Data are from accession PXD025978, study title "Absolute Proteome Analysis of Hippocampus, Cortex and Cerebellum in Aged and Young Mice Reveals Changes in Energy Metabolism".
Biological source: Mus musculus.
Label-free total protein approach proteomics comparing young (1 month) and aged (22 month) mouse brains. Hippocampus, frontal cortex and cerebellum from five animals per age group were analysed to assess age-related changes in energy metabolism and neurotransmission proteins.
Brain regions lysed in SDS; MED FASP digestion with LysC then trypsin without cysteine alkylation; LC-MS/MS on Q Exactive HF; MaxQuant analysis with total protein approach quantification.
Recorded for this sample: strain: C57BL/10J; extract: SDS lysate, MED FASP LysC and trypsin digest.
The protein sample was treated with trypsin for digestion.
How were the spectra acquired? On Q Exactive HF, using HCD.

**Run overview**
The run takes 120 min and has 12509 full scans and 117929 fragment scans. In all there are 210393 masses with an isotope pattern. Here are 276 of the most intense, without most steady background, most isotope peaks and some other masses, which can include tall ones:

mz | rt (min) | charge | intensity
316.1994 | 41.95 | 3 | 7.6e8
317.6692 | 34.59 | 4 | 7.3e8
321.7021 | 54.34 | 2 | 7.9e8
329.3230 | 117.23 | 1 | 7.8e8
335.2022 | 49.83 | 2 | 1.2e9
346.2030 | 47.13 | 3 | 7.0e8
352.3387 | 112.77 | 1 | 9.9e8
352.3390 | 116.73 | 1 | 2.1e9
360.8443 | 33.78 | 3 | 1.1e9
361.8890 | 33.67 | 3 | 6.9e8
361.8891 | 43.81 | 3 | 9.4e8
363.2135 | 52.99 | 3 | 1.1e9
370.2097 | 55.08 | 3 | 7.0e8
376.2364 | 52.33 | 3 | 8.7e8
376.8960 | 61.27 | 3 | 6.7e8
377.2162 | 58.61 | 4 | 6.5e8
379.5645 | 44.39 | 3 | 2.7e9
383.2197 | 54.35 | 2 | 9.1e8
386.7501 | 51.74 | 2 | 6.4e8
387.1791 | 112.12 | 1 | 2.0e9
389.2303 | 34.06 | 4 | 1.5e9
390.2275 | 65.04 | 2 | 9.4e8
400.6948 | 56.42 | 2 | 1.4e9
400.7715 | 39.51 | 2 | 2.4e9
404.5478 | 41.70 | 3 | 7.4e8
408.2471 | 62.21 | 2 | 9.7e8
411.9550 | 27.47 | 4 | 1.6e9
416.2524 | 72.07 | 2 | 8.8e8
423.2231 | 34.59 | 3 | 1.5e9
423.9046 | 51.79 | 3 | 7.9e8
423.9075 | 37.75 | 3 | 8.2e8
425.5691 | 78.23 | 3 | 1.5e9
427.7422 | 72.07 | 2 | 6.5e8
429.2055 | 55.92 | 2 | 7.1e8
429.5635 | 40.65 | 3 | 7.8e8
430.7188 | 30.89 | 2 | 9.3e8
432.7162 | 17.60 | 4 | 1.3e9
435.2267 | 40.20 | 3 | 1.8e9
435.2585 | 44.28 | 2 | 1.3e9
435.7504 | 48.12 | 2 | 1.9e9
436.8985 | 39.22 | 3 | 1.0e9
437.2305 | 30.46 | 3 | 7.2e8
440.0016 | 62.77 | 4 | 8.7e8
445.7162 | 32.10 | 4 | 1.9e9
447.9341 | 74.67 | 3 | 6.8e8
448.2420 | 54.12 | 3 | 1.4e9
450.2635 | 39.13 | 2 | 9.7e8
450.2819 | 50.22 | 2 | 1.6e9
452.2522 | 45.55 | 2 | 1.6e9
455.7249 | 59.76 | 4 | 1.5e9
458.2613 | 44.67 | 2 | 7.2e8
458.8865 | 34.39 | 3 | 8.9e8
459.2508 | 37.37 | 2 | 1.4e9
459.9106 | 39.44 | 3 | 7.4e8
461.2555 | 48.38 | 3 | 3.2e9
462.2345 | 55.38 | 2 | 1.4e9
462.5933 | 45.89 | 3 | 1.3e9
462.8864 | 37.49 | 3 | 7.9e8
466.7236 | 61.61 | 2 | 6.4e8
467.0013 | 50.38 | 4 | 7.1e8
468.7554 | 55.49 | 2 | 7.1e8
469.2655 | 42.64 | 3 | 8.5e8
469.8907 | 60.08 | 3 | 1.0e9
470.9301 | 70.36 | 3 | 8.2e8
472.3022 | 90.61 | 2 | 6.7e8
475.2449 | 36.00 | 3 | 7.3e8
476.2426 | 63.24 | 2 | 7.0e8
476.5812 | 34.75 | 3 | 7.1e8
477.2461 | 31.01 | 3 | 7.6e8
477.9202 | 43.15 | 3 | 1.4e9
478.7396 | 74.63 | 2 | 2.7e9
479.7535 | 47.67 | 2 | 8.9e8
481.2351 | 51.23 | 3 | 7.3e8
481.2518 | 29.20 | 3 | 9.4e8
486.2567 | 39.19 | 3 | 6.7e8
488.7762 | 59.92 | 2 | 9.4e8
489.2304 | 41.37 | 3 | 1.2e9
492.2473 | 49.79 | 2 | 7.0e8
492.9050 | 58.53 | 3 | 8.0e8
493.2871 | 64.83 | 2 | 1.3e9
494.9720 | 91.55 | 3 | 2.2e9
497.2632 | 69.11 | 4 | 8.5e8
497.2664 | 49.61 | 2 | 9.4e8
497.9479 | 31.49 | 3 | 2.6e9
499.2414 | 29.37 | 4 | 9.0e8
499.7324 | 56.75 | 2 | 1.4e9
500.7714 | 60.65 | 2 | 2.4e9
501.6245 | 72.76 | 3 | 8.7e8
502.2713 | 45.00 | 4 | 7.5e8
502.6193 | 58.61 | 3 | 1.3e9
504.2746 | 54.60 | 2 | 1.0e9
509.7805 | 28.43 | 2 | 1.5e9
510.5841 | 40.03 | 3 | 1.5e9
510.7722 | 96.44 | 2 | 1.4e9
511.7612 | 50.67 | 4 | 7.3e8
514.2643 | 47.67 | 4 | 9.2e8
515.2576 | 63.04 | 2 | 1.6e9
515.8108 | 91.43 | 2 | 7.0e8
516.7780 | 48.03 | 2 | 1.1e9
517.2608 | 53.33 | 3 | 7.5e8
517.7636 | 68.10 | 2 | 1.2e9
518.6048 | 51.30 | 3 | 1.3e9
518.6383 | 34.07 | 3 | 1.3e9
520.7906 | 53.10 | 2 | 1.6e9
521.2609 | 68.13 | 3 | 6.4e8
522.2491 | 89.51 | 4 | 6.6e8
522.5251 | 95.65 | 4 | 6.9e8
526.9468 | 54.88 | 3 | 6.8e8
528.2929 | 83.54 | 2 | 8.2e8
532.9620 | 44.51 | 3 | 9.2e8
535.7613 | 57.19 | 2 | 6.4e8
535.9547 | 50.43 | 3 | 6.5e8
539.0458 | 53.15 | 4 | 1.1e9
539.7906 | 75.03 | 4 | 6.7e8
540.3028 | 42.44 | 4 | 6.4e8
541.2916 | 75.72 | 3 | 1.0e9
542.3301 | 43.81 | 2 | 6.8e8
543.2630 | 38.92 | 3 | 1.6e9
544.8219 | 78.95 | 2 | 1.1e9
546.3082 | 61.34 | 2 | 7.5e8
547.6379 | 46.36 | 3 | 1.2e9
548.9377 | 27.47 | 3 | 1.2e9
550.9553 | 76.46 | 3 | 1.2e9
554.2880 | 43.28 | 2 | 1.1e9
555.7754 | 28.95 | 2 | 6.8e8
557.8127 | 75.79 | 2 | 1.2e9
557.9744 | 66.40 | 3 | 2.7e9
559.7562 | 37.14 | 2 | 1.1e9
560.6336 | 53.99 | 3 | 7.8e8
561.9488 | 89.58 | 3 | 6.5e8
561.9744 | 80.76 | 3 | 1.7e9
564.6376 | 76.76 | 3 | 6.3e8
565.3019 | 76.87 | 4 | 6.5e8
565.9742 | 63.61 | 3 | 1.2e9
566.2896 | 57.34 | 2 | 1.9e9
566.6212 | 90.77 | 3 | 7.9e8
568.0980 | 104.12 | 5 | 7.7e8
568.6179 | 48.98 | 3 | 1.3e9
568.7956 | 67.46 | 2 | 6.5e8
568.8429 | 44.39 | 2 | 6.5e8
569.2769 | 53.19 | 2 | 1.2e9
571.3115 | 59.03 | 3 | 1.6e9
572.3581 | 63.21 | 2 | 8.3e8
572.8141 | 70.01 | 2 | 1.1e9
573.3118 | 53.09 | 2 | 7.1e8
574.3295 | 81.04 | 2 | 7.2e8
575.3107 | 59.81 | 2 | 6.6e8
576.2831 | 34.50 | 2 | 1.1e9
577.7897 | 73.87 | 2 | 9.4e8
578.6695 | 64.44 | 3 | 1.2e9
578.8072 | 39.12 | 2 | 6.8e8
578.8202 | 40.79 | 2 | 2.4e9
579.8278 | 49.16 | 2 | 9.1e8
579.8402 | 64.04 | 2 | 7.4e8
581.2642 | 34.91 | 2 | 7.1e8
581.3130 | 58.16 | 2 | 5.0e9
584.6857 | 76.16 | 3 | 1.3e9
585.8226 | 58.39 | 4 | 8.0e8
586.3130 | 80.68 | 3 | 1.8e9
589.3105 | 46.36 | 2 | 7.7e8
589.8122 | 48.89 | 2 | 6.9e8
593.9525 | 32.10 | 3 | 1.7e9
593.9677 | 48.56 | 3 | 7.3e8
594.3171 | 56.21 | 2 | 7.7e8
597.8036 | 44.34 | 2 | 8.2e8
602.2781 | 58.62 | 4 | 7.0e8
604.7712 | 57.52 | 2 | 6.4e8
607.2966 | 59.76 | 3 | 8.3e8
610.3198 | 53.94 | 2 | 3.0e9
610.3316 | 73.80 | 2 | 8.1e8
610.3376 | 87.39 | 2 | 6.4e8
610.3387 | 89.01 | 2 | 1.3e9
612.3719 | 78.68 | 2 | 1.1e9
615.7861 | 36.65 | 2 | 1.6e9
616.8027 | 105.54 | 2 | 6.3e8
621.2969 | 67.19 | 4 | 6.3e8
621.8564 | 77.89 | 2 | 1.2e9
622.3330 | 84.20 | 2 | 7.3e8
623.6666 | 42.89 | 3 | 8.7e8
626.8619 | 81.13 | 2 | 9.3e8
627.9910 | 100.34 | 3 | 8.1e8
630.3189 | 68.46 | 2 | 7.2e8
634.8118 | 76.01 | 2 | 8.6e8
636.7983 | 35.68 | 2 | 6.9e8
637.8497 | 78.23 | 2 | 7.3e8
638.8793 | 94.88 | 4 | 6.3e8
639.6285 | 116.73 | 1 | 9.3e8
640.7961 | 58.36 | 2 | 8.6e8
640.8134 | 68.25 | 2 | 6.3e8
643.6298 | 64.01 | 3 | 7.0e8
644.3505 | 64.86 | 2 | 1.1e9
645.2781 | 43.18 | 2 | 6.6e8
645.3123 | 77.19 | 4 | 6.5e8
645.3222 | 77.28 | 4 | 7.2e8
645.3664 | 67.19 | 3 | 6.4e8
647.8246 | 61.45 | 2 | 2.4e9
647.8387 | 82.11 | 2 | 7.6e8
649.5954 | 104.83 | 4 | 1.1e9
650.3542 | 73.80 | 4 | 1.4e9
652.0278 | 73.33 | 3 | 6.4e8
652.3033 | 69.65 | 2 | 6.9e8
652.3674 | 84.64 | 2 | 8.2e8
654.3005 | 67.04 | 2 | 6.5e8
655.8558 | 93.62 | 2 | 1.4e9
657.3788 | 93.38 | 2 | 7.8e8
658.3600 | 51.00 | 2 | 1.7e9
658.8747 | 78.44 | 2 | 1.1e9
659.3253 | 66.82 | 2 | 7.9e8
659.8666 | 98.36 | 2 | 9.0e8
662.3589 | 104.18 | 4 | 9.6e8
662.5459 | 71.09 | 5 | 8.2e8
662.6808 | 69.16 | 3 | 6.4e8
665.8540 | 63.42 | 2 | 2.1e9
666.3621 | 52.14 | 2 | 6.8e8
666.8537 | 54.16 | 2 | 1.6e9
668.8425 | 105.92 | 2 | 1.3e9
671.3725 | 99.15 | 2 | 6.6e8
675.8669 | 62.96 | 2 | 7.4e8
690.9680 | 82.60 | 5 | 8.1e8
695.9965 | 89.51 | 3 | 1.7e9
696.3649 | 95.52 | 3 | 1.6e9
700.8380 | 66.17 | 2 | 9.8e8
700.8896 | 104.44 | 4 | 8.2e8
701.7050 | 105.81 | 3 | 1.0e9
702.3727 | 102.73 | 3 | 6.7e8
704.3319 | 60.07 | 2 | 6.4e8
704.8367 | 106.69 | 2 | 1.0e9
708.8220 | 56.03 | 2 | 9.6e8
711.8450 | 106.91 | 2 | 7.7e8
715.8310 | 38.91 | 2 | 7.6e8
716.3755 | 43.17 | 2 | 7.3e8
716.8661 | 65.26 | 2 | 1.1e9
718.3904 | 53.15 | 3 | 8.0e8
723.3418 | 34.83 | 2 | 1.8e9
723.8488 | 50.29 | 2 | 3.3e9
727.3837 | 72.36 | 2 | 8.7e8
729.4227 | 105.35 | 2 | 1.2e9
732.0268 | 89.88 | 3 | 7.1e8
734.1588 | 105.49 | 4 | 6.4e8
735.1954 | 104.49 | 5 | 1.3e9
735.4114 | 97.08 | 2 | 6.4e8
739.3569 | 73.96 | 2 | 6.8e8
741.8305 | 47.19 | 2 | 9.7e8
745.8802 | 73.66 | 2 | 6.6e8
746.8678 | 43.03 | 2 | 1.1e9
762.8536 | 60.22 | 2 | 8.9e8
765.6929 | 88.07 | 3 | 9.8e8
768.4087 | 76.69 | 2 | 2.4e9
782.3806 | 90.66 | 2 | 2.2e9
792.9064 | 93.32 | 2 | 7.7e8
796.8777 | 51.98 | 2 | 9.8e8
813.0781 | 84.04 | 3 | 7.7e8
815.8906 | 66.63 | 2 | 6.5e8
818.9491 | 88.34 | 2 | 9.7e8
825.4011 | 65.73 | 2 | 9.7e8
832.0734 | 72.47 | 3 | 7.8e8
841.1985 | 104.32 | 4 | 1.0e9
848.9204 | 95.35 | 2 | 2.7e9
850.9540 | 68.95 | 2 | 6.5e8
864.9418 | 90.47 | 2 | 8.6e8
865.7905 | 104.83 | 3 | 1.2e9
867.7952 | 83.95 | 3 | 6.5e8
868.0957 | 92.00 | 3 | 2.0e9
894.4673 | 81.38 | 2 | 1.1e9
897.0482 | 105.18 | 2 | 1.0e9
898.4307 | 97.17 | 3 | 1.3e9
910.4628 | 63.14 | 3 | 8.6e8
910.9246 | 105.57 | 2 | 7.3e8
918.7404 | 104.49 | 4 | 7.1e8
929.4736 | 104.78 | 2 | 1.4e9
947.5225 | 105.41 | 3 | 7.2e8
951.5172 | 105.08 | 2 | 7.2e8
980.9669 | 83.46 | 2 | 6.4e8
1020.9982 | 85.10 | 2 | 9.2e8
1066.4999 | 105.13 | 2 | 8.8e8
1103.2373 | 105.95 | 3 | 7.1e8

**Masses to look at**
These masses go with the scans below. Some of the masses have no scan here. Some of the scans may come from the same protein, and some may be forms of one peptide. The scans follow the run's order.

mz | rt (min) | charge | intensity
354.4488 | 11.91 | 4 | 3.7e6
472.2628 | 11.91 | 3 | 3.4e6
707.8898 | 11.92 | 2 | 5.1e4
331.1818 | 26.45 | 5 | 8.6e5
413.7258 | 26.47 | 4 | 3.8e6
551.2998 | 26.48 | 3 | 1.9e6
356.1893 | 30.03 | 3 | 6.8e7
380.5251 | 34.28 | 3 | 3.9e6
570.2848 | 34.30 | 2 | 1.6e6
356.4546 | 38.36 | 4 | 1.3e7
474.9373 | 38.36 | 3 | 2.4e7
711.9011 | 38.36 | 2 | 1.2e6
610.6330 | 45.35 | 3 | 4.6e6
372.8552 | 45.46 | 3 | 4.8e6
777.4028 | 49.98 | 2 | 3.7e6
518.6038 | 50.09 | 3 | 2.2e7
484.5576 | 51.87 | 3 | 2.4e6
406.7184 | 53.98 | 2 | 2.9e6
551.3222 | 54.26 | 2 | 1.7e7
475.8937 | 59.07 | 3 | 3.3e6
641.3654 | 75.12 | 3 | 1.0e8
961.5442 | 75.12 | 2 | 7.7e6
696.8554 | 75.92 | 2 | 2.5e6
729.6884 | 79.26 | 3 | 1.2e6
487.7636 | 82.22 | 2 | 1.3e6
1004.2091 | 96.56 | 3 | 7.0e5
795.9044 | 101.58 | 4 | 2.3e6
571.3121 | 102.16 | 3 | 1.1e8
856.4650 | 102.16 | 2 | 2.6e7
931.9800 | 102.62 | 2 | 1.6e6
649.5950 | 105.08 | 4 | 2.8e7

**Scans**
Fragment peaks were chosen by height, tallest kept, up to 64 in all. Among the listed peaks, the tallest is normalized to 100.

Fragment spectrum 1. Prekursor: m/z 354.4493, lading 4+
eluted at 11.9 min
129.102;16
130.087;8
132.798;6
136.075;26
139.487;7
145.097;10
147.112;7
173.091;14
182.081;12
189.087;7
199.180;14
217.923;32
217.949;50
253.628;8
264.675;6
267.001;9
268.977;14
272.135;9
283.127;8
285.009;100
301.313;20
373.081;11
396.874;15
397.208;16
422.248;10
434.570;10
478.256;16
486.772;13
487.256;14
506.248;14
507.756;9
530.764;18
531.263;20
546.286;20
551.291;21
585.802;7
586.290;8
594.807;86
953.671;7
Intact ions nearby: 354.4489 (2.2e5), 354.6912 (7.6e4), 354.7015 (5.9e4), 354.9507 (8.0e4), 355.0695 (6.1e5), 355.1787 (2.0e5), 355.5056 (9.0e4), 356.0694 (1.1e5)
Fragment matches: [(147.112, "y1 +K"), (422.248, "y7^2"), (486.772, "y8^2 +E"), (551.291, "y9^2 +E"), (594.807, "y10^2 +S"), (396.874, "y10^3"), (434.570, "y11^3 +L"), (129.102, "y1-18"), (130.087, "y1-17"), (478.256, "y8-17^2"), (585.802, "y10-18^2"), (586.290, "y10-17^2"), (199.180, "a2"), (397.208, "y10^3 isotope")]
Shortlist: {"ILSEEGRRQQAK": "98%"}
Source protein: Voltage-gated potassium channel subunit beta-2 (Kcnab2, P62482)

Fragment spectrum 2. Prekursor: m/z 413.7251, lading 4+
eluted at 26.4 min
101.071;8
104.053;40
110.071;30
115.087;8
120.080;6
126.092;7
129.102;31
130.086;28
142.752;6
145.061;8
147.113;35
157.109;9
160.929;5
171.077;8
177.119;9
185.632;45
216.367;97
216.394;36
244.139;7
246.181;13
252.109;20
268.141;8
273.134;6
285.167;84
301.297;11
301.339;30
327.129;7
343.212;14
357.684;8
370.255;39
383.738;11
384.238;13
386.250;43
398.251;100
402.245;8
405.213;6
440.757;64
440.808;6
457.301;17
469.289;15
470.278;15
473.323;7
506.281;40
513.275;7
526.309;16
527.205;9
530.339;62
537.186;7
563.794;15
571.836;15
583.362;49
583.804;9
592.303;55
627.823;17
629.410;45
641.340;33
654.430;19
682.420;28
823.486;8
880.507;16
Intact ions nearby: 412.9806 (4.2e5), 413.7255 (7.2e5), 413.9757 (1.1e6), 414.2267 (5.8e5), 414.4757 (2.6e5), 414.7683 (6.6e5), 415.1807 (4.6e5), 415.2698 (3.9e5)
Fragment matches: [(147.113, "y1 +K"), (473.323, "y4 +IRG"), (530.339, "y5 +G"), (629.410, "y6 +V"), (383.738, "y7^2 +H"), (823.486, "y8 +G"), (880.507, "y9 +G"), (440.757, "y9^2"), (506.281, "y10^2 +M"), (563.794, "y11^2 +D"), (592.303, "y12^2 +G"), (627.823, "y13^2 +A"), (285.167, "b2 +RQ"), (398.251, "b3 +I"), (469.289, "b4 +A"), (526.309, "b5 +G"), (641.340, "b6 +D"), (129.102, "y1-18"), (130.086, "y1-17"), (343.212, "y3-17"), (268.141, "b2-17"), (370.255, "a3"), (252.109, "internal GGH"), (384.238, "internal GIRG"), (101.071, "imm. Q"), (104.053, "imm. M"), (110.071, "imm. H")]
Shortlist: {"RQIAGDMGGHVGIRGK": "99%"}
Source protein: Transmembrane protein 132A (Tmem132a, Q922P8)

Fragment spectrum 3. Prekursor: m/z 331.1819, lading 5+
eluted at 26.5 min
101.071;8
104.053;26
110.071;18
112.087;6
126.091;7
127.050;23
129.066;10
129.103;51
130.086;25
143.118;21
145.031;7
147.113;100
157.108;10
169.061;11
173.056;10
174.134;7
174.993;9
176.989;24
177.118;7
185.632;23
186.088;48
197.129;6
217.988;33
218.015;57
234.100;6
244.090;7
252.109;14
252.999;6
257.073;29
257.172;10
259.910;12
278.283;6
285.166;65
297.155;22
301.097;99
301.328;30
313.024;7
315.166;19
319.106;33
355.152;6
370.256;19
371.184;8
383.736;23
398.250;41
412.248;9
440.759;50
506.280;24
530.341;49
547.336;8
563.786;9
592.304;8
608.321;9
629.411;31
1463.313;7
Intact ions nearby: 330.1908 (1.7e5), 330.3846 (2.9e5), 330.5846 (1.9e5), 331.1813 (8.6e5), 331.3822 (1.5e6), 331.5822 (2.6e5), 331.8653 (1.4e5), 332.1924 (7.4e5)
The same neutral mass as scan 2, at another charge and at about the same time. Recurring here: that scan's b3, y1, y5, y6, y7^2, y9^2, y10^2 and y12^2.
Fragment matches: [(147.113, "y1 +K"), (530.341, "y5"), (629.411, "y6 +V"), (383.736, "y7^2 +H"), (412.248, "y8^2 +G"), (440.759, "y9^2 +G"), (506.280, "y10^2 +M"), (592.304, "y12^2 +GD"), (285.166, "b2 +RQ"), (398.250, "b3 +I"), (129.103, "y1-18"), (130.086, "y1-17"), (257.172, "a2"), (370.256, "a3"), (129.066, "internal AG"), (173.056, "internal GD"), (244.090, "internal AGD"), (252.109, "internal GGH"), (101.071, "imm. Q"), (104.053, "imm. M"), (110.071, "imm. H"), (112.087, "imm. R-17")]
Shortlist: {"RQIAGDMGGHVGIRGK": "99%"}
Source protein: Transmembrane protein 132A (Tmem132a, Q922P8)

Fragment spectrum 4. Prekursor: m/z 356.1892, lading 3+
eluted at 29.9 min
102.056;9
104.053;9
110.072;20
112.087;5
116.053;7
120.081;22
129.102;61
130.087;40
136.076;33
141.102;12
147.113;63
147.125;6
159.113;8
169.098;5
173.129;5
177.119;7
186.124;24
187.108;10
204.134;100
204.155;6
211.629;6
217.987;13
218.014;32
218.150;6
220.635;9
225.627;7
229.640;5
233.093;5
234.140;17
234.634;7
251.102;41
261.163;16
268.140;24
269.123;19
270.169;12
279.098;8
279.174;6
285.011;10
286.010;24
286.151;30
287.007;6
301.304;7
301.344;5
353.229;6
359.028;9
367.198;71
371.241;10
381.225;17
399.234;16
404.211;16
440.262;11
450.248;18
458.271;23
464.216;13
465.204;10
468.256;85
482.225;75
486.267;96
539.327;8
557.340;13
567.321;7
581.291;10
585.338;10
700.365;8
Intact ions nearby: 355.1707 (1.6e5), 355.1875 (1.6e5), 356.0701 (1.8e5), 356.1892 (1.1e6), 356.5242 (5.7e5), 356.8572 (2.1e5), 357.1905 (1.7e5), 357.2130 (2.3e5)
Fragment matches: none
Shortlist: no reliable match

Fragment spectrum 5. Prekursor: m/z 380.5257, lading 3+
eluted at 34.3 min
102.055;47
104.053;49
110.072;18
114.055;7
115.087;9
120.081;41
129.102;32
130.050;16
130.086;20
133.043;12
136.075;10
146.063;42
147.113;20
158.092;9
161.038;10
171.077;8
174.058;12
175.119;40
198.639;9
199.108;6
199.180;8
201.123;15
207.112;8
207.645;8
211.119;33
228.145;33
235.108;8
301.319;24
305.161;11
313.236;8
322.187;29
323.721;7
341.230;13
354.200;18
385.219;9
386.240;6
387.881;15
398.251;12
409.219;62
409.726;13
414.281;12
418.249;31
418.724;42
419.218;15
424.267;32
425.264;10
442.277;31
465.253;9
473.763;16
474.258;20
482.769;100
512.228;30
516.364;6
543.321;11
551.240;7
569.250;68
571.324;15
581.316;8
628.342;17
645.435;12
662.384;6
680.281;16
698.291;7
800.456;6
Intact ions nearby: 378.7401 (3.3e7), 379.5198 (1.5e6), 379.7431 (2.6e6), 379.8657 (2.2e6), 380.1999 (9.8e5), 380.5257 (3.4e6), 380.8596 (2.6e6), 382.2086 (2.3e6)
Fragment matches: [(175.119, "y1 +R"), (322.187, "y2 +F"), (409.219, "y3 +S"), (512.228, "y4 +C"), (569.250, "y5 +G"), (698.291, "y6 +E"), (228.145, "b2 +AR"), (341.230, "b3 +L"), (442.277, "b4 +T"), (571.324, "b5 +E"), (628.342, "b6 +G"), (158.092, "y1-17"), (305.161, "y2-17"), (551.240, "y5-18"), (680.281, "y6-18"), (211.119, "b2-17"), (424.267, "b4-18"), (313.236, "a3"), (414.281, "a4"), (543.321, "a5"), (102.055, "imm. E"), (120.081, "imm. F")]
Shortlist: {"ARLTEGCSFR": "99%"}
Source protein: Small ribosomal subunit protein eS27 (Rps27, Q6ZWU9) (or a close relative)

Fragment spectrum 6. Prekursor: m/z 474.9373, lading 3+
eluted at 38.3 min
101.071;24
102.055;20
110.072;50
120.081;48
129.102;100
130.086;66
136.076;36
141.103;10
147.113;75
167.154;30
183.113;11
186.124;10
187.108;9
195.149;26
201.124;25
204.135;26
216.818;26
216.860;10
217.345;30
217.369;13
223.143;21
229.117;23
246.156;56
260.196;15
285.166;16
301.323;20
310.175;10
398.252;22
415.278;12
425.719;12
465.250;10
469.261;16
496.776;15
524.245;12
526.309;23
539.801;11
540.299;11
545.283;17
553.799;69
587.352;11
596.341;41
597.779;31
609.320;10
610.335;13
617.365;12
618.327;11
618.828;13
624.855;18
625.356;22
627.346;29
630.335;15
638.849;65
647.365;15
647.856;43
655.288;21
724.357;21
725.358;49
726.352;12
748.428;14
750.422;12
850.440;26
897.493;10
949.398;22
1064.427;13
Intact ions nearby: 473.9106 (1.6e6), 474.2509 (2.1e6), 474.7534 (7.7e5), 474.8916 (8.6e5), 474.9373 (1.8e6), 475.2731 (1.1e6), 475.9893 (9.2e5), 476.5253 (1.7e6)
Fragment matches: [(147.113, "y1 +K"), (204.135, "y2 +G"), (750.422, "y6"), (897.493, "y7 +F"), (285.166, "b2 +RQ"), (398.252, "b3 +L"), (526.309, "b4 +Q"), (496.776, "b7^2 +FYR"), (553.799, "b8^2 +N"), (610.335, "b9^2 +L"), (638.849, "b10^2 +G"), (129.102, "y1-18"), (130.086, "y1-17"), (186.124, "y2-18"), (187.108, "y2-17"), (545.283, "b8-17^2"), (630.335, "b10-17^2"), (469.261, "precursor-17^3"), (101.071, "imm. Q"), (120.081, "imm. F"), (136.076, "imm. Y")]
Shortlist: {"RQLQFYRNLGK": "99%"}
Source protein: Voltage-gated potassium channel subunit beta-2 (Kcnab2, P62482)

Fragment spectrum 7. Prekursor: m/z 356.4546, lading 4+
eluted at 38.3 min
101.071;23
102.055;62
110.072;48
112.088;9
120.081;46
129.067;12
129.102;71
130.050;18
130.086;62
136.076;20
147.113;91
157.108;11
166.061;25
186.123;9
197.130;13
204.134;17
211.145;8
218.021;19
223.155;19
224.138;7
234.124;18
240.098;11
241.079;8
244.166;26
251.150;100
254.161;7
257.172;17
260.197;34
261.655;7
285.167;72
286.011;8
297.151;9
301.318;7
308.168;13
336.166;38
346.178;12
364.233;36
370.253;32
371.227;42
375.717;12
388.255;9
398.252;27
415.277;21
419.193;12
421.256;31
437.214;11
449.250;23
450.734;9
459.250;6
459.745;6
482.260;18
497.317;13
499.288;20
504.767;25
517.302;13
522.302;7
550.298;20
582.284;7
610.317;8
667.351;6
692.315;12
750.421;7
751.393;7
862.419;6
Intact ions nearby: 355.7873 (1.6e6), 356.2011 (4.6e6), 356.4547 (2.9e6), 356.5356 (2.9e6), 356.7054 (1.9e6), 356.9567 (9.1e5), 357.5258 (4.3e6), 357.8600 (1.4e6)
Same neutral mass as scan 6, at another charge and at about the same time. The peaks in common include that scan's b2, b3, y1, y2 and y6.
Fragment matches: [(147.113, "y1 +K"), (204.134, "y2 +G"), (750.421, "y6"), (375.717, "y6^2"), (449.250, "y7^2 +F"), (285.167, "b2 +RQ"), (398.252, "b3 +L"), (129.102, "y1-18"), (130.086, "y1-17"), (186.123, "y2-18"), (504.767, "y8-17^2"), (257.172, "a2"), (370.253, "a3"), (101.071, "imm. Q"), (112.088, "imm. R-17"), (120.081, "imm. F"), (136.076, "imm. Y")]
Shortlist: {"RQLQFYRNLGK": "99%"}
Source protein: Voltage-gated potassium channel subunit beta-2 (Kcnab2, P62482)
Likely also present: IHLGEEQLK (3+), giving b2 251.150, y2 260.197, b3 364.233, y3 388.255, b4 421.256, y4 517.302, b5 550.298

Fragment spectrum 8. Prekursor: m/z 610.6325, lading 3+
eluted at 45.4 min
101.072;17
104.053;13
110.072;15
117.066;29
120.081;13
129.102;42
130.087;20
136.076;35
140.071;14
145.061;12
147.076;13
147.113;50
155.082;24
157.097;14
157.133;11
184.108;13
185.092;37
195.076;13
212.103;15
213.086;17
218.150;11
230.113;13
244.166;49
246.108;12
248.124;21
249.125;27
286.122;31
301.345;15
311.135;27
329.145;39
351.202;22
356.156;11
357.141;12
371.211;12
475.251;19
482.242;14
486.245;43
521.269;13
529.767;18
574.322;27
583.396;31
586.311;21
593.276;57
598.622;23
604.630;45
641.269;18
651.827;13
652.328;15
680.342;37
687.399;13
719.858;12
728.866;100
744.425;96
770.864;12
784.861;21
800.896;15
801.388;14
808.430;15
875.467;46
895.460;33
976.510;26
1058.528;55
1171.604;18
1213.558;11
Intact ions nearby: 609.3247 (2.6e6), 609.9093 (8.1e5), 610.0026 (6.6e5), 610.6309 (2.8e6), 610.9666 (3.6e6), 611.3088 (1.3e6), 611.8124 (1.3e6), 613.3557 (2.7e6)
Fragment matches: [(147.113, "y1 +K"), (244.166, "y2 +P"), (808.430, "y7"), (895.460, "y8 +S"), (1058.528, "y9 +Y"), (529.767, "y9^2"), (1171.604, "y10 +I"), (586.311, "y10^2"), (651.827, "y11^2 +M"), (680.342, "y12^2 +G"), (728.866, "y13^2 +P"), (800.896, "y15^2 +GS"), (230.113, "b2 +QT"), (129.102, "y1-18"), (130.087, "y1-17"), (157.097, "y3-18^2"), (719.858, "y13-18^2"), (212.103, "b2-18"), (213.086, "b2-17"), (356.156, "b4-18"), (357.141, "b4-17"), (641.269, "b7-18"), (784.861, "b15-18^2"), (101.072, "a1"), (604.630, "precursor-18^3"), (117.066, "internal GS-28"), (145.061, "internal GS"), (155.082, "internal PG"), (185.092, "internal SP"), (246.108, "internal TGS"), (286.122, "internal PGM"), (104.053, "imm. M"), (136.076, "imm. Y"), (652.328, "y11^2 isotope")]
Shortlist: {"QTGSPGMIYSTRYGSPK": "99%"}
Source protein: Voltage-gated potassium channel subunit beta-2 (Kcnab2, P62482)

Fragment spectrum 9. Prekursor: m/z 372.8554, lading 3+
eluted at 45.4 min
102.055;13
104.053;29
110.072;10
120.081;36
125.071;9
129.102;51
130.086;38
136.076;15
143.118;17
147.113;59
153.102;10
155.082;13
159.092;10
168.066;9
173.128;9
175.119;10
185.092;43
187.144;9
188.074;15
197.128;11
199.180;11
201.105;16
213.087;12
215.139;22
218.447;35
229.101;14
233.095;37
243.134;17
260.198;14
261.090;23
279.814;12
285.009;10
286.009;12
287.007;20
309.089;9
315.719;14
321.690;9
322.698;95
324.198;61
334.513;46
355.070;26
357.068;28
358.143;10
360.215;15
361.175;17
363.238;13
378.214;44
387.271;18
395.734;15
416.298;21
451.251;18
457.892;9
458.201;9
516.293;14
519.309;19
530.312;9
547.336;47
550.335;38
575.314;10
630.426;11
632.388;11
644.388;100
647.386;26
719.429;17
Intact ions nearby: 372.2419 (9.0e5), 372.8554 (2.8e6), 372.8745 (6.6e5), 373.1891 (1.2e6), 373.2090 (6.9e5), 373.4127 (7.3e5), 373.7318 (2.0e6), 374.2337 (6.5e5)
Fragment matches: [(147.113, "y1 +K"), (547.336, "y4 +PRF"), (644.388, "y5 +P"), (322.698, "y5^2"), (334.513, "y8^3 +PME"), (213.087, "b2 +DP"), (129.102, "y1-18"), (130.086, "y1-17"), (530.312, "y4-17"), (378.214, "y6-18^2"), (185.092, "a2"), (358.143, "internal PME"), (102.055, "imm. E"), (104.053, "imm. M"), (120.081, "imm. F")]
Shortlist: {"DPMEPPRFK": "99%"}
Source protein: a variant or close relative of SNW domain-containing protein 1 (Snw1, Q9CSN1)

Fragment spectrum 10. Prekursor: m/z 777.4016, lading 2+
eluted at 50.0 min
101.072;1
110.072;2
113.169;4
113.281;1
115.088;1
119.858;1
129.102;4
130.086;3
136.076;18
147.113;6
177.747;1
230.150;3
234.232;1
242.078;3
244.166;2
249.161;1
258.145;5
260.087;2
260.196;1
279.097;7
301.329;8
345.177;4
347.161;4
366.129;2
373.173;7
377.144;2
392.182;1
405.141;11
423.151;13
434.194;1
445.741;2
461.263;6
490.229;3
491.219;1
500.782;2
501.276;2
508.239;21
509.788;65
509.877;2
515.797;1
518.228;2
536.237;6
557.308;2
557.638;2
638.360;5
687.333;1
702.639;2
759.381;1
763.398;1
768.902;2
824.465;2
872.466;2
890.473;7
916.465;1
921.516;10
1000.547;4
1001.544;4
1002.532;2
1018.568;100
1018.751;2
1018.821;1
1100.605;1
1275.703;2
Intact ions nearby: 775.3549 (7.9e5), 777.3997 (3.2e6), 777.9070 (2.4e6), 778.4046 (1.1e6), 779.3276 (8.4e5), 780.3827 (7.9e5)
Fragment matches: [(147.113, "y1 +K"), (260.196, "y2 +L"), (824.465, "y7"), (921.516, "y8 +P"), (461.263, "y8^2"), (1018.568, "y9 +P"), (509.788, "y9^2"), (1275.703, "y12 +SGI"), (638.360, "y12^2"), (279.097, "b2 +YD"), (366.129, "b3 +S"), (423.151, "b4 +G"), (536.237, "b5 +I"), (129.102, "y1-18"), (130.086, "y1-17"), (1001.544, "y9-17"), (500.782, "y9-18^2"), (501.276, "y9-17^2"), (405.141, "b4-18"), (518.228, "b5-18"), (508.239, "a5"), (242.078, "internal DSG-18"), (258.145, "internal SGI"), (260.087, "internal DSG"), (373.173, "internal DSGI"), (136.076, "imm. Y")]
Shortlist: {"YDSGIPPYSRASLK": "99%"}
Source protein: Voltage-gated potassium channel subunit beta-2 (Kcnab2, P62482)

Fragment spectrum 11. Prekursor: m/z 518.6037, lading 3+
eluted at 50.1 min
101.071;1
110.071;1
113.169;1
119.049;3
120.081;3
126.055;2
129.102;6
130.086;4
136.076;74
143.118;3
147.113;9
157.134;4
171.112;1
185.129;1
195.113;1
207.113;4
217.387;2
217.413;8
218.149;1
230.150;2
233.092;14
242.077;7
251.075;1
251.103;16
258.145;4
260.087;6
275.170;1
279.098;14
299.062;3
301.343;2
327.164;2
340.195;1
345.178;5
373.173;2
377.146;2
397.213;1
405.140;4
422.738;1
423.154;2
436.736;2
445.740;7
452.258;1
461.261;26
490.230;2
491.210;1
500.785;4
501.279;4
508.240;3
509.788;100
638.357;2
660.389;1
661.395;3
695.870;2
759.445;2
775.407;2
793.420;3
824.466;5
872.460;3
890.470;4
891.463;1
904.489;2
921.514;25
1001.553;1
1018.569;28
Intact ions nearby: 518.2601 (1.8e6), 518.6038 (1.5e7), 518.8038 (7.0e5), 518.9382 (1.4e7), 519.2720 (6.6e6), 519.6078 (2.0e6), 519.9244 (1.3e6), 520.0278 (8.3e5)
Same neutral mass as scan 10, at another charge and at about the same time. Recurring here: scan 10's b4, y1, y7, y8, y8^2, y9, y9^2 and y12^2.
Fragment matches: [(147.113, "y1 +K"), (661.395, "y6"), (824.466, "y7 +Y"), (921.514, "y8 +P"), (461.261, "y8^2"), (1018.569, "y9 +P"), (509.788, "y9^2"), (638.357, "y12^2 +SGI"), (695.870, "y13^2 +D"), (279.098, "b2 +YD"), (423.154, "b4 +SG"), (129.102, "y1-18"), (130.086, "y1-17"), (904.489, "y8-17"), (452.258, "y8-18^2"), (500.785, "y9-18^2"), (501.279, "y9-17^2"), (405.140, "b4-18"), (251.103, "a2"), (143.118, "internal GI-28"), (171.112, "internal GI"), (195.113, "internal PP"), (242.077, "internal DSG-18"), (258.145, "internal SGI"), (260.087, "internal DSG"), (373.173, "internal DSGI"), (136.076, "imm. Y")]
Shortlist: {"YDSGIPPYSRASLK": "99%"}
Source protein: Voltage-gated potassium channel subunit beta-2 (Kcnab2, P62482)

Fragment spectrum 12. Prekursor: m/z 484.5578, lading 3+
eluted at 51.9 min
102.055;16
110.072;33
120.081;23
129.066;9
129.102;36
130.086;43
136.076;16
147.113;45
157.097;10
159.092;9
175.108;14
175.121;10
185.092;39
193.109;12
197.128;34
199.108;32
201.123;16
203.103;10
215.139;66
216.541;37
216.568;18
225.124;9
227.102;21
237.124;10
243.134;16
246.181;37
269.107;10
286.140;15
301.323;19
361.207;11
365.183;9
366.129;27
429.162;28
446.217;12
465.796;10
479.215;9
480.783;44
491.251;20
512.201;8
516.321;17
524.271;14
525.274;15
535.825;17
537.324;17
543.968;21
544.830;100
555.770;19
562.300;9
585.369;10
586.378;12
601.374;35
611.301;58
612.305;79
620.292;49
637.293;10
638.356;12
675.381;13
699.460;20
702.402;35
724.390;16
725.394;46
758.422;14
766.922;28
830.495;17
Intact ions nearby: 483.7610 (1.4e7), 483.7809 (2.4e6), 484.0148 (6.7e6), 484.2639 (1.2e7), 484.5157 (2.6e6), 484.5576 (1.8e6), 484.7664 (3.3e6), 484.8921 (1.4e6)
Fragment matches: [(175.121, "y1 +R"), (491.251, "y7^2"), (555.770, "y8^2 +E"), (620.292, "y9^2 +E"), (446.217, "y10^3 +P"), (185.092, "a2"), (102.055, "imm. E"), (136.076, "imm. Y")]
Shortlist: {"DPEELRNYMER": "90%"}
Source protein: Transmembrane protein 132A (Tmem132a, Q922P8)
Likely also present: EIISYDVK (2+), giving y1 147.113, b2 243.134, y2 246.181, y3 361.207, y4 524.271, y5 611.301, y6 724.390

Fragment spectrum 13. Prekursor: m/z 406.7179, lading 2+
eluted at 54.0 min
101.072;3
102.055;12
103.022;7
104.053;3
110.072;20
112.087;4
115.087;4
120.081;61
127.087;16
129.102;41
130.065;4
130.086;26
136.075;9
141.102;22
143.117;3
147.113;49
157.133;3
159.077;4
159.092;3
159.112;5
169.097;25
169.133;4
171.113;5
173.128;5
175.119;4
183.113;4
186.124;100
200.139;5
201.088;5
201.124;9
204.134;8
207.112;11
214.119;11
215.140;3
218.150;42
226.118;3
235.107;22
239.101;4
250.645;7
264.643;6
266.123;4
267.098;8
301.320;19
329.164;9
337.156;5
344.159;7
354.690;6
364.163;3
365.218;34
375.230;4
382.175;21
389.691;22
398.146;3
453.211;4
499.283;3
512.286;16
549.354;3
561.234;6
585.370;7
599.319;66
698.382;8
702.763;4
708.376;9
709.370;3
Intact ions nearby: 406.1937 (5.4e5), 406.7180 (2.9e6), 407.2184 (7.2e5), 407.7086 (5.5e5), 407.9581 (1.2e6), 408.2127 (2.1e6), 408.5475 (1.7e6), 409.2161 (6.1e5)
Fragment matches: [(147.113, "y1 +K"), (218.150, "y2 +A"), (365.218, "y3 +F"), (512.286, "y4 +F"), (599.319, "y5 +S"), (698.382, "y6 +V"), (214.119, "b2 +NV"), (129.102, "y1-18"), (130.086, "y1-17"), (200.139, "y2-18"), (201.124, "y2-17"), (186.124, "a2"), (207.112, "internal SF-28"), (235.107, "internal SF"), (364.163, "internal SFF-18"), (382.175, "internal SFF"), (453.211, "internal SFFA"), (120.081, "imm. F")]
Shortlist: {"NVSFFAK": "99%"}
Source protein: Elongator complex protein 6 (Elp6, Q8BK75)

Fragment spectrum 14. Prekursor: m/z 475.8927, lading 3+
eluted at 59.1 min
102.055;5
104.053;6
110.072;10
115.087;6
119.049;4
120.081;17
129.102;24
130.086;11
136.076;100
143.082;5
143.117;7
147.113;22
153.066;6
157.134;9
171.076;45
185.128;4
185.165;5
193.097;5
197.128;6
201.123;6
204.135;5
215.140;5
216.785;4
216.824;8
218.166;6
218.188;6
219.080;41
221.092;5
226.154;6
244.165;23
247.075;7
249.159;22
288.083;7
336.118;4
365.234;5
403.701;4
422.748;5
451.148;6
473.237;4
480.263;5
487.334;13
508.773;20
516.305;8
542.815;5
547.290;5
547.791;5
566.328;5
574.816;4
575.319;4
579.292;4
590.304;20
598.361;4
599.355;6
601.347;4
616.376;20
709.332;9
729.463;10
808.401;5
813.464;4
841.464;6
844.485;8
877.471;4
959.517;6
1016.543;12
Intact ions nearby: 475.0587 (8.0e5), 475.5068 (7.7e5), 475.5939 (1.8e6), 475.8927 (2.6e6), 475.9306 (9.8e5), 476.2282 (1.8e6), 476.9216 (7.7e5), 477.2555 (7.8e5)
Fragment matches: [(147.113, "y1 +K"), (487.334, "y4 +ARI"), (616.376, "y5 +E"), (729.463, "y6 +L"), (365.234, "y6^2"), (844.485, "y7 +D"), (422.748, "y7^2"), (959.517, "y8 +D"), (480.263, "y8^2"), (1016.543, "y9 +G"), (508.773, "y9^2"), (590.304, "y10^2 +Y"), (247.075, "b2 +DM"), (129.102, "y1-18"), (130.086, "y1-17"), (598.361, "y5-18"), (599.355, "y5-17"), (219.080, "a2"), (193.097, "internal YG-28"), (221.092, "internal YG"), (288.083, "internal GDD"), (336.118, "internal YGD"), (451.148, "internal YGDD"), (102.055, "imm. E"), (104.053, "imm. M"), (136.076, "imm. Y")]
Shortlist: {"DMYGDDLEARIK": "99%"}
Source protein: SNW domain-containing protein 1 (Snw1, Q9CSN1)

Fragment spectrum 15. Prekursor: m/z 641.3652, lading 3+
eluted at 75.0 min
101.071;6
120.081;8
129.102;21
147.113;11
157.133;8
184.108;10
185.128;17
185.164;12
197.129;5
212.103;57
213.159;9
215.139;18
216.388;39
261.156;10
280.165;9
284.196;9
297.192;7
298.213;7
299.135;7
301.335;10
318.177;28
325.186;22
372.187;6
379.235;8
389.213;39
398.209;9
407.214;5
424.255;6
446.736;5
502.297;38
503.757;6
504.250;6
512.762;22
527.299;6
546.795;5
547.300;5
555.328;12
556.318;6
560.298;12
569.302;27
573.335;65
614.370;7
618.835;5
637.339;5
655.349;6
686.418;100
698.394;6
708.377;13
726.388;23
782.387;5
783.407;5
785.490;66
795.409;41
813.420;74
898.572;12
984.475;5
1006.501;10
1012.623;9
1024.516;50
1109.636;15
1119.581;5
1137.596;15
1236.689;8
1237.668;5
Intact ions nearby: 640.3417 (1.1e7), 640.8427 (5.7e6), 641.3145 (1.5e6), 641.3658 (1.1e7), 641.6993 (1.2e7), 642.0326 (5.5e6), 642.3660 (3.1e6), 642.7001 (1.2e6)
Fragment matches: [(147.113, "y1 +K"), (261.156, "y2 +N"), (318.177, "y3 +G"), (389.213, "y4 +A"), (502.297, "y5 +L"), (573.335, "y6 +A"), (686.418, "y7 +I"), (785.490, "y8 +V"), (898.572, "y9 +I"), (1012.623, "y10 +N"), (698.394, "y14^2"), (527.299, "b4"), (655.349, "b5 +Q"), (726.388, "b6 +A"), (813.420, "b7 +S"), (407.214, "b7^2"), (1024.516, "b9 +PN"), (512.762, "b9^2"), (1137.596, "b10 +I"), (569.302, "b10^2"), (618.835, "b11^2 +V"), (129.102, "y1-18"), (372.187, "y4-17"), (637.339, "b5-18"), (708.377, "b6-18"), (795.409, "b7-18"), (398.209, "b7-18^2"), (446.736, "b8-18^2"), (1006.501, "b9-18"), (503.757, "b9-18^2"), (504.250, "b9-17^2"), (1119.581, "b10-18"), (560.298, "b10-18^2"), (215.139, "a2"), (157.133, "internal IA-28"), (184.108, "internal PN-28"), (185.128, "internal IA"), (185.164, "internal IV-28"), (212.103, "internal PN"), (213.159, "internal IV"), (284.196, "internal VIA"), (298.213, "internal IAL"), (299.135, "internal SPN"), (325.186, "internal PNI"), (424.255, "internal PNIV"), (101.071, "imm. Q")]
Shortlist: {"ELQRQASPNIVIALAGNK": "99%"}
Source protein: Ras-related protein Rab-5C (Rab5c, P35278)

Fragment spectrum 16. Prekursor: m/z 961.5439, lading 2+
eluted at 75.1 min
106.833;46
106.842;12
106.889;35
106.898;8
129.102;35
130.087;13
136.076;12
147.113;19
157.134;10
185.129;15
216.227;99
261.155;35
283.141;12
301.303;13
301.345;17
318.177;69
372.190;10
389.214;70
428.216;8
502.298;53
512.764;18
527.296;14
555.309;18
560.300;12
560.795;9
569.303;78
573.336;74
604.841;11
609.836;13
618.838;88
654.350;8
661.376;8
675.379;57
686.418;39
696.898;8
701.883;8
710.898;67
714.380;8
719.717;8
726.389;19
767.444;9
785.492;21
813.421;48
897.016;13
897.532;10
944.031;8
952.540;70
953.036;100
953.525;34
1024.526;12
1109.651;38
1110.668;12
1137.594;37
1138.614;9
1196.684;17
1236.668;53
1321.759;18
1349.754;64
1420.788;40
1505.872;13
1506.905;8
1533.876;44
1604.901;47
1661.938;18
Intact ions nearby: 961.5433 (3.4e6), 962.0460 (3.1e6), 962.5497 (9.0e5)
Same neutral mass as scan 15, in a different charge state and at about the same time. The peaks in common include that scan's y1, y2, y3, y4, y5, y6, y7 and y8.
Fragment matches: [(147.113, "y1 +K"), (261.155, "y2 +N"), (318.177, "y3 +G"), (389.214, "y4 +A"), (502.298, "y5 +L"), (573.336, "y6 +A"), (686.418, "y7 +I"), (785.492, "y8 +V"), (1196.684, "y12"), (897.016, "y17^2"), (527.296, "b4"), (726.389, "b6 +QA"), (813.421, "b7 +S"), (1024.526, "b9 +PN"), (512.764, "b9^2"), (1137.594, "b10 +I"), (569.303, "b10^2"), (1236.668, "b11 +V"), (618.838, "b11^2"), (1349.754, "b12 +I"), (675.379, "b12^2"), (1420.788, "b13 +A"), (710.898, "b13^2"), (1533.876, "b14 +L"), (767.444, "b14^2"), (1604.901, "b15 +A"), (1661.938, "b16 +G"), (129.102, "y1-18"), (130.087, "y1-17"), (372.190, "y4-17"), (560.300, "b10-18^2"), (560.795, "b10-17^2"), (609.836, "b11-18^2"), (1321.759, "a12"), (1505.872, "a14"), (952.540, "precursor-18^2"), (953.036, "precursor-17^2"), (157.134, "internal IA-28"), (185.129, "internal IA")]
Shortlist: {"ELQRQASPNIVIALAGNK": "99%"}
Source protein: Ras-related protein Rab-5C (Rab5c, P35278)

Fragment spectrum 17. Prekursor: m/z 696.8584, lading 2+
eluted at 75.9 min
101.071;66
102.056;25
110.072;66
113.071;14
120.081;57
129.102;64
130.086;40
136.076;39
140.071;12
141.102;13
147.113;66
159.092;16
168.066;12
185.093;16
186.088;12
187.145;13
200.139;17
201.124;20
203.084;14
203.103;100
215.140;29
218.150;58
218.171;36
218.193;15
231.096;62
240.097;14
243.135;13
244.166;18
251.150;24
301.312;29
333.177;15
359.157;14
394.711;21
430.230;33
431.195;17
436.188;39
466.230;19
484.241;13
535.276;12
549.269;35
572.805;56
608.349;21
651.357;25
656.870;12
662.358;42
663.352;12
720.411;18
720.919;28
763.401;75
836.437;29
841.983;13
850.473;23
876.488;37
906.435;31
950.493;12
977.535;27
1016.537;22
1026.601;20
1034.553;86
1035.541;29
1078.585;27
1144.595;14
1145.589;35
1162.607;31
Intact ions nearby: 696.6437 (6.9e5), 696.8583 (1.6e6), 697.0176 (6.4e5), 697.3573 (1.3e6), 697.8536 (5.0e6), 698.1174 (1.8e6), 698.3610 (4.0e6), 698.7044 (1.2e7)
Fragment matches: [(147.113, "y1 +K"), (218.150, "y2 +A"), (333.177, "y3 +D"), (436.188, "y4 +C"), (549.269, "y5 +L"), (662.358, "y6 +L"), (763.401, "y7 +T"), (876.488, "y8 +L"), (977.535, "y9 +T"), (1034.553, "y10 +G"), (1162.607, "y11 +Q"), (231.096, "b2 +TE"), (359.157, "b3 +Q"), (129.102, "y1-18"), (130.086, "y1-17"), (200.139, "y2-18"), (201.124, "y2-17"), (430.230, "y8-17^2"), (1016.537, "y10-18"), (1144.595, "y11-18"), (1145.589, "y11-17"), (572.805, "y11-18^2"), (203.103, "a2"), (186.088, "internal QG"), (187.145, "internal TL-28"), (215.140, "internal TL"), (101.071, "imm. Q"), (102.056, "imm. E")]
Shortlist: {"TEQGTLTLLCDAK": "99%"}
Source protein: Elongator complex protein 6 (Elp6, Q8BK75)
Likely also present: MALDIEIAAYRK (2+), giving b2 203.084, b4 431.195, y5 608.349, y7 850.473, y9 1078.585

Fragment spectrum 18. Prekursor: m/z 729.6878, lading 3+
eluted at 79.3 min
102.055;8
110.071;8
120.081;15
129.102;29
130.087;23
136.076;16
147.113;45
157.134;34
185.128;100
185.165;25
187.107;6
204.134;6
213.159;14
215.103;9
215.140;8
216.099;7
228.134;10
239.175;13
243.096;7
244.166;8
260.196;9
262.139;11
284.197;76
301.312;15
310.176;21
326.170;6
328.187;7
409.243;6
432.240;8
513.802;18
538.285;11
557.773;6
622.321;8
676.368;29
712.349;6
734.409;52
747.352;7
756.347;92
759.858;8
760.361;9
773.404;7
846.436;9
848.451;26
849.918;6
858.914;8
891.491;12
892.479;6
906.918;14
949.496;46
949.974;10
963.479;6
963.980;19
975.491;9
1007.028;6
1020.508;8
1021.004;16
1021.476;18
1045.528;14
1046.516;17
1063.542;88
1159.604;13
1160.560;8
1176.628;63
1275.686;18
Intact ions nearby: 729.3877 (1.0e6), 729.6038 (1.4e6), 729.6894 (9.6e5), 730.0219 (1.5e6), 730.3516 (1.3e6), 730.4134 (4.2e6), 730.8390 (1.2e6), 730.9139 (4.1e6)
Fragment matches: [(147.113, "y1 +K"), (262.139, "y2 +D"), (432.240, "y4 +GL"), (676.368, "y6 +PF"), (712.349, "y12^2"), (756.347, "b13^2"), (906.918, "b16^2 +PFG"), (129.102, "y1-18"), (130.087, "y1-17"), (747.352, "b7-17"), (102.055, "imm. E"), (120.081, "imm. F")]
Shortlist: {"(pyro)-QRGREGPVQFEEDPFGLDK": "90%"}
Source protein: SNW domain-containing protein 1 (Snw1, Q9CSN1)
Likely also present: ALVINTNPVEVYK (2+), giving b2 185.128, b3 284.197, y2 310.176, y3 409.243, y4 538.285, y6 734.409, y7 848.451, y8 949.496, y9 1063.542, y10 1176.628, y11 1275.686

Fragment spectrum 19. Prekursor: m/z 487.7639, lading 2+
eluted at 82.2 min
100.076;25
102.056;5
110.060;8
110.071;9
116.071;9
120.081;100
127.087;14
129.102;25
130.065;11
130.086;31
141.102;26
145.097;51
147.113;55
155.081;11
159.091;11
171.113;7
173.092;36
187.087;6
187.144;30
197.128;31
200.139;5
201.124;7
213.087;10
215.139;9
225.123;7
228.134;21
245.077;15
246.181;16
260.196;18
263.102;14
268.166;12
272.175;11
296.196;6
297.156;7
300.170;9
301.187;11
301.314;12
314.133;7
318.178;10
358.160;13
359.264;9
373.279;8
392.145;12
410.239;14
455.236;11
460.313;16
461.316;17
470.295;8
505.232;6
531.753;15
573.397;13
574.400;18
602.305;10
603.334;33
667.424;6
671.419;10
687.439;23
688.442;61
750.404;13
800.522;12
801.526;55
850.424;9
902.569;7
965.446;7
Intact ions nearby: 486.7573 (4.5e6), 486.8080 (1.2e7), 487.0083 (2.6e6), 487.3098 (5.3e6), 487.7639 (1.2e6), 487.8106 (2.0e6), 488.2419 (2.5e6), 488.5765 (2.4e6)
Fragment matches: none
Shortlist: no reliable match
A peptide near this m/z would explain some peaks: ATLNLSLLK (2+), giving y1 147.113, b2 173.092, y2 260.196, y3 373.279, y4 460.313, y5 573.397, y6 687.439, y7 800.522

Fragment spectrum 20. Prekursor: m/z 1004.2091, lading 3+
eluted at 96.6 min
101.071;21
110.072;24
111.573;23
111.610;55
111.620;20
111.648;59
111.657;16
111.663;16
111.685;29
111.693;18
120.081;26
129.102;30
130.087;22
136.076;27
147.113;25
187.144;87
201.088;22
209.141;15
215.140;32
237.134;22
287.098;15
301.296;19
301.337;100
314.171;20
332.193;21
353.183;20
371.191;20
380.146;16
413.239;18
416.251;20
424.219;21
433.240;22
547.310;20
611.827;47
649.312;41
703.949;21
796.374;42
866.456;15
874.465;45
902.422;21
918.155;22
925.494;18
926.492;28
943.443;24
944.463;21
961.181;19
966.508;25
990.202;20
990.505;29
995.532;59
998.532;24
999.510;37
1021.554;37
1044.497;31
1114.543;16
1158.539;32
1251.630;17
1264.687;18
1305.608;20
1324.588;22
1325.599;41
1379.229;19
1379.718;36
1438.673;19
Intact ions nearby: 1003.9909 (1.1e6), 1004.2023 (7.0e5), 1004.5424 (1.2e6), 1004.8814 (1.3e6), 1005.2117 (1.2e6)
Fragment matches: none
Shortlist: unidentified

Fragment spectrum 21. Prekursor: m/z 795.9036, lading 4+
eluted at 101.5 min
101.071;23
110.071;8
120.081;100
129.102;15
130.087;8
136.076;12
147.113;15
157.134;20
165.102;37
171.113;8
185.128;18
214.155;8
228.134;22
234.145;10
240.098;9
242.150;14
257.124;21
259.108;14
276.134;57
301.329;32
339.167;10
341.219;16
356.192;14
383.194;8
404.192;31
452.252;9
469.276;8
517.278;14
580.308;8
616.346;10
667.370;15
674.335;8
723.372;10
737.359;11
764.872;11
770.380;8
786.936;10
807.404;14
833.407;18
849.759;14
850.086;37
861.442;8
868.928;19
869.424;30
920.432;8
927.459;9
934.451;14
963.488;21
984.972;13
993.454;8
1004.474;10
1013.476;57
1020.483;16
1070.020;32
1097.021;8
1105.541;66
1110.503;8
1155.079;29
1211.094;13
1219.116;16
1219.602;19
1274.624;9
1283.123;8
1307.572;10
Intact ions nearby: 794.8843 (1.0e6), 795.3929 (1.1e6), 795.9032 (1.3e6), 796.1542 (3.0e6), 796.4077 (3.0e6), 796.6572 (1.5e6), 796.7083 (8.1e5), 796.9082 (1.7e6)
Fragment matches: [(147.113, "y1 +K"), (234.145, "y2 +S"), (764.872, "y13^2"), (833.407, "y14^2 +H"), (868.928, "y15^2 +A"), (934.451, "y16^2 +M"), (984.972, "y17^2 +T"), (1013.476, "y18^2 +G"), (1070.020, "y19^2 +L"), (1105.541, "y20^2 +A"), (737.359, "y20^3"), (1155.079, "y21^2 +V"), (770.380, "y21^3"), (1219.116, "y22^2 +Q"), (1283.123, "y23^2 +Q"), (276.134, "b2 +FQ"), (404.192, "b3 +Q"), (517.278, "b4 +L"), (616.346, "b5 +V"), (129.102, "y1-18"), (130.087, "y1-17"), (1004.474, "y18-18^2"), (1097.021, "y20-17^2"), (1274.624, "y23-17^2"), (259.108, "b2-17"), (869.424, "b16-18^2"), (157.134, "internal AL-28"), (171.113, "internal VA"), (185.128, "internal AL"), (214.155, "internal QL-28"), (228.134, "internal VQ"), (242.150, "internal QL"), (257.124, "internal QQ"), (341.219, "internal QLV"), (356.192, "internal VQQ"), (469.276, "internal QQLV"), (101.071, "imm. Q"), (110.071, "imm. H"), (120.081, "imm. F"), (136.076, "imm. Y")]
Shortlist: {"FQQLVQQVALGTMAHCQNLTDRLSTYSK": "99%"}
Source protein: Elongation factor Ts, mitochondrial (Tsfm, Q9CZR8)

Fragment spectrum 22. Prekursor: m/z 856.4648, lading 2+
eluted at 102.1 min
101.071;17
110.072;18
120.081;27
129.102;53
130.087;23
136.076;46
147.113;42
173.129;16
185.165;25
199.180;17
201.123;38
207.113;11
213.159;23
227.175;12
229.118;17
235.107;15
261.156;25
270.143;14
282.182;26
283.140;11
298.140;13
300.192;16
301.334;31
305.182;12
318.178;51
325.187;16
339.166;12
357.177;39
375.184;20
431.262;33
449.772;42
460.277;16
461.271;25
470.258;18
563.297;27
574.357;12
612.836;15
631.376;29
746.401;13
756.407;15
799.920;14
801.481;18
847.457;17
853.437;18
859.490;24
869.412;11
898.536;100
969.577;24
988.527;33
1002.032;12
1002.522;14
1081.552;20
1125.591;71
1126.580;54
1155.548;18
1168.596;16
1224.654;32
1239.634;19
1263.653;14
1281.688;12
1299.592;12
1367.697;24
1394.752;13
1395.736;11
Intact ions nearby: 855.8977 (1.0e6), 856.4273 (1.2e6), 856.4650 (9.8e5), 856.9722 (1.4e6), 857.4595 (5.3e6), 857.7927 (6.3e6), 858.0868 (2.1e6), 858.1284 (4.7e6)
Fragment matches: [(147.113, "y1 +K"), (261.156, "y2 +N"), (318.178, "y3 +G"), (431.262, "y4 +L"), (631.376, "y6 +SI"), (746.401, "y7 +D"), (859.490, "y8 +I"), (988.527, "y9 +E"), (1125.591, "y10 +H"), (563.297, "y10^2"), (1224.654, "y11 +V"), (612.836, "y11^2"), (756.407, "y14^2 +SSI"), (799.920, "y15^2 +S"), (201.123, "b2 +LS"), (375.184, "b4 +SS"), (853.437, "b8"), (1081.552, "b10 +ID"), (1168.596, "b11 +S"), (1281.688, "b12 +I"), (1394.752, "b13 +L"), (129.102, "y1-18"), (130.087, "y1-17"), (270.143, "b3-18"), (357.177, "b4-18"), (470.258, "b5-18"), (1263.653, "b12-18"), (173.129, "a2"), (847.457, "precursor-18^2"), (185.165, "internal IV-28"), (199.180, "internal IL-28"), (213.159, "internal IV"), (227.175, "internal IL"), (229.118, "internal ID"), (282.182, "internal SIV-18"), (300.192, "internal SIV"), (110.072, "imm. H")]
Shortlist: {"LSSSIVHEIDSILGNK": "99%"}
Source protein: Voltage-gated potassium channel subunit beta-2 (Kcnab2, P62482)

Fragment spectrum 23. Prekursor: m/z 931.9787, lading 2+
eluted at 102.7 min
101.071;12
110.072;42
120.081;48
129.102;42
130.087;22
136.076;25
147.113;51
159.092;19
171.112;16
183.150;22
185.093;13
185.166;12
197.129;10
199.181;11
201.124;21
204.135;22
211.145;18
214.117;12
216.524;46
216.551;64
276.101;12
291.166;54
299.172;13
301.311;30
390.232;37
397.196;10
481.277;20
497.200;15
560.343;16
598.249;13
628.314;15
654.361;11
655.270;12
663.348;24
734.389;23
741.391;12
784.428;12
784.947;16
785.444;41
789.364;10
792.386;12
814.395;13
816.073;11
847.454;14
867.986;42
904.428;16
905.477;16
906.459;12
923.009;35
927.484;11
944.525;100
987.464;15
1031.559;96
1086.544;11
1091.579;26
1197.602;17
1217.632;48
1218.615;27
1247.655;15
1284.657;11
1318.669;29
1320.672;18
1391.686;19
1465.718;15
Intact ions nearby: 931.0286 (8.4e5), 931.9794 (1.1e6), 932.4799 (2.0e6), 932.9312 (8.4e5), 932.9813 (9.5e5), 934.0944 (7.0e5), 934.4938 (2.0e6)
Fragment matches: [(147.113, "y1 +K"), (204.135, "y2 +G"), (291.166, "y3 +S"), (390.232, "y4 +V"), (560.343, "y6 +GI"), (663.348, "y7 +C"), (734.389, "y8 +A"), (944.525, "y10 +PL"), (1031.559, "y11 +S"), (1217.632, "y12 +W"), (1318.669, "y13 +T"), (1465.718, "y14 +M(ox)"), (171.112, "b2 +IG"), (129.102, "y1-18"), (130.087, "y1-17"), (927.484, "y10-17"), (481.277, "b6-64"), (628.314, "b7-18"), (814.395, "b8-18"), (183.150, "internal PL-28"), (185.093, "internal SP"), (211.145, "internal PL"), (214.117, "internal GVG"), (276.101, "internal GAM(ox)"), (159.092, "imm. W")]
Shortlist: {"IGVGAM(ox)TWSPLACGIVSGK": "99%"}
Source protein: Voltage-gated potassium channel subunit beta-2 (Kcnab2, P62482)

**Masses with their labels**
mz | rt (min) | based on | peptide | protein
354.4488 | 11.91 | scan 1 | ILSEEGRRQQAK | Kcnab2
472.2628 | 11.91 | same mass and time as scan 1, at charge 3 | ILSEEGRRQQAK | Kcnab2
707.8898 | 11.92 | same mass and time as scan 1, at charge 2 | ILSEEGRRQQAK | Kcnab2
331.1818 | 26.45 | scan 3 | RQIAGDMGGHVGIRGK | Tmem132a
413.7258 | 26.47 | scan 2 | RQIAGDMGGHVGIRGK | Tmem132a
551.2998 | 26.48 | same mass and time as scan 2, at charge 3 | RQIAGDMGGHVGIRGK | Tmem132a
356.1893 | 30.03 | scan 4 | unknown | -
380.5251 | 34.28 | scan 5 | ARLTEGCSFR | Rps27 (or a close relative)
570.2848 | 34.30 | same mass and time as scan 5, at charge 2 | ARLTEGCSFR | Rps27 (or a close relative)
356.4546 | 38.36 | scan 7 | RQLQFYRNLGK | Kcnab2
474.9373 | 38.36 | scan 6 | RQLQFYRNLGK | Kcnab2
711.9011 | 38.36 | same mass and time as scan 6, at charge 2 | RQLQFYRNLGK | Kcnab2
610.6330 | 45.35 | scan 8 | QTGSPGMIYSTRYGSPK | Kcnab2
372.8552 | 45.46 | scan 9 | DPMEPPRFK | a variant or close relative of Snw1
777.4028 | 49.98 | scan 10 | YDSGIPPYSRASLK | Kcnab2
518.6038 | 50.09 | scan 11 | YDSGIPPYSRASLK | Kcnab2
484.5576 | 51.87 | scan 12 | DPEELRNYMER | Tmem132a
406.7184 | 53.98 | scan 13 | NVSFFAK | Elp6
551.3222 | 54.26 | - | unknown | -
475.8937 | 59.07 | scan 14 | DMYGDDLEARIK | Snw1
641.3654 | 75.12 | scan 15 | ELQRQASPNIVIALAGNK | Rab5c
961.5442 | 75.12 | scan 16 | ELQRQASPNIVIALAGNK | Rab5c
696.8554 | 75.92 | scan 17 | TEQGTLTLLCDAK | Elp6
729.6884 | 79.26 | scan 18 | (pyro)-QRGREGPVQFEEDPFGLDK | Snw1
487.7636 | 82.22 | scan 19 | unknown | -
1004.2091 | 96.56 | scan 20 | unknown | -
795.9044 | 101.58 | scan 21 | FQQLVQQVALGTMAHCQNLTDRLSTYSK | Tsfm
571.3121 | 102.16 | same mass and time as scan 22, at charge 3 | LSSSIVHEIDSILGNK | Kcnab2
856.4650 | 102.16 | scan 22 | LSSSIVHEIDSILGNK | Kcnab2
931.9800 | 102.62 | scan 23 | IGVGAM(ox)TWSPLACGIVSGK | Kcnab2
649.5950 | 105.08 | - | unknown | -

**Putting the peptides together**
- Scans 1, 6, 7, 8, 10, 11, 22 and 23: 6 peptides of Voltage-gated potassium channel subunit beta-2 (Kcnab2, P62482). These scans cover residues 17-44, 236-268, 277-288 and 343-358 of its 367 residues.
- Scans 2, 3 and 12: 2 peptides of Transmembrane protein 132A (Tmem132a, Q922P8). These scans cover residues 790-805 and 1003-1013 of its 1018 residues.
- Scans 9, 14 and 18: 3 peptides of SNW domain-containing protein 1 (Snw1, Q9CSN1) or of its close relatives.
- Scans 13 and 17: 2 peptides of Elongator complex protein 6 (Elp6, Q8BK75). These scans cover residues 16-28 and 253-259 of its 266 residues.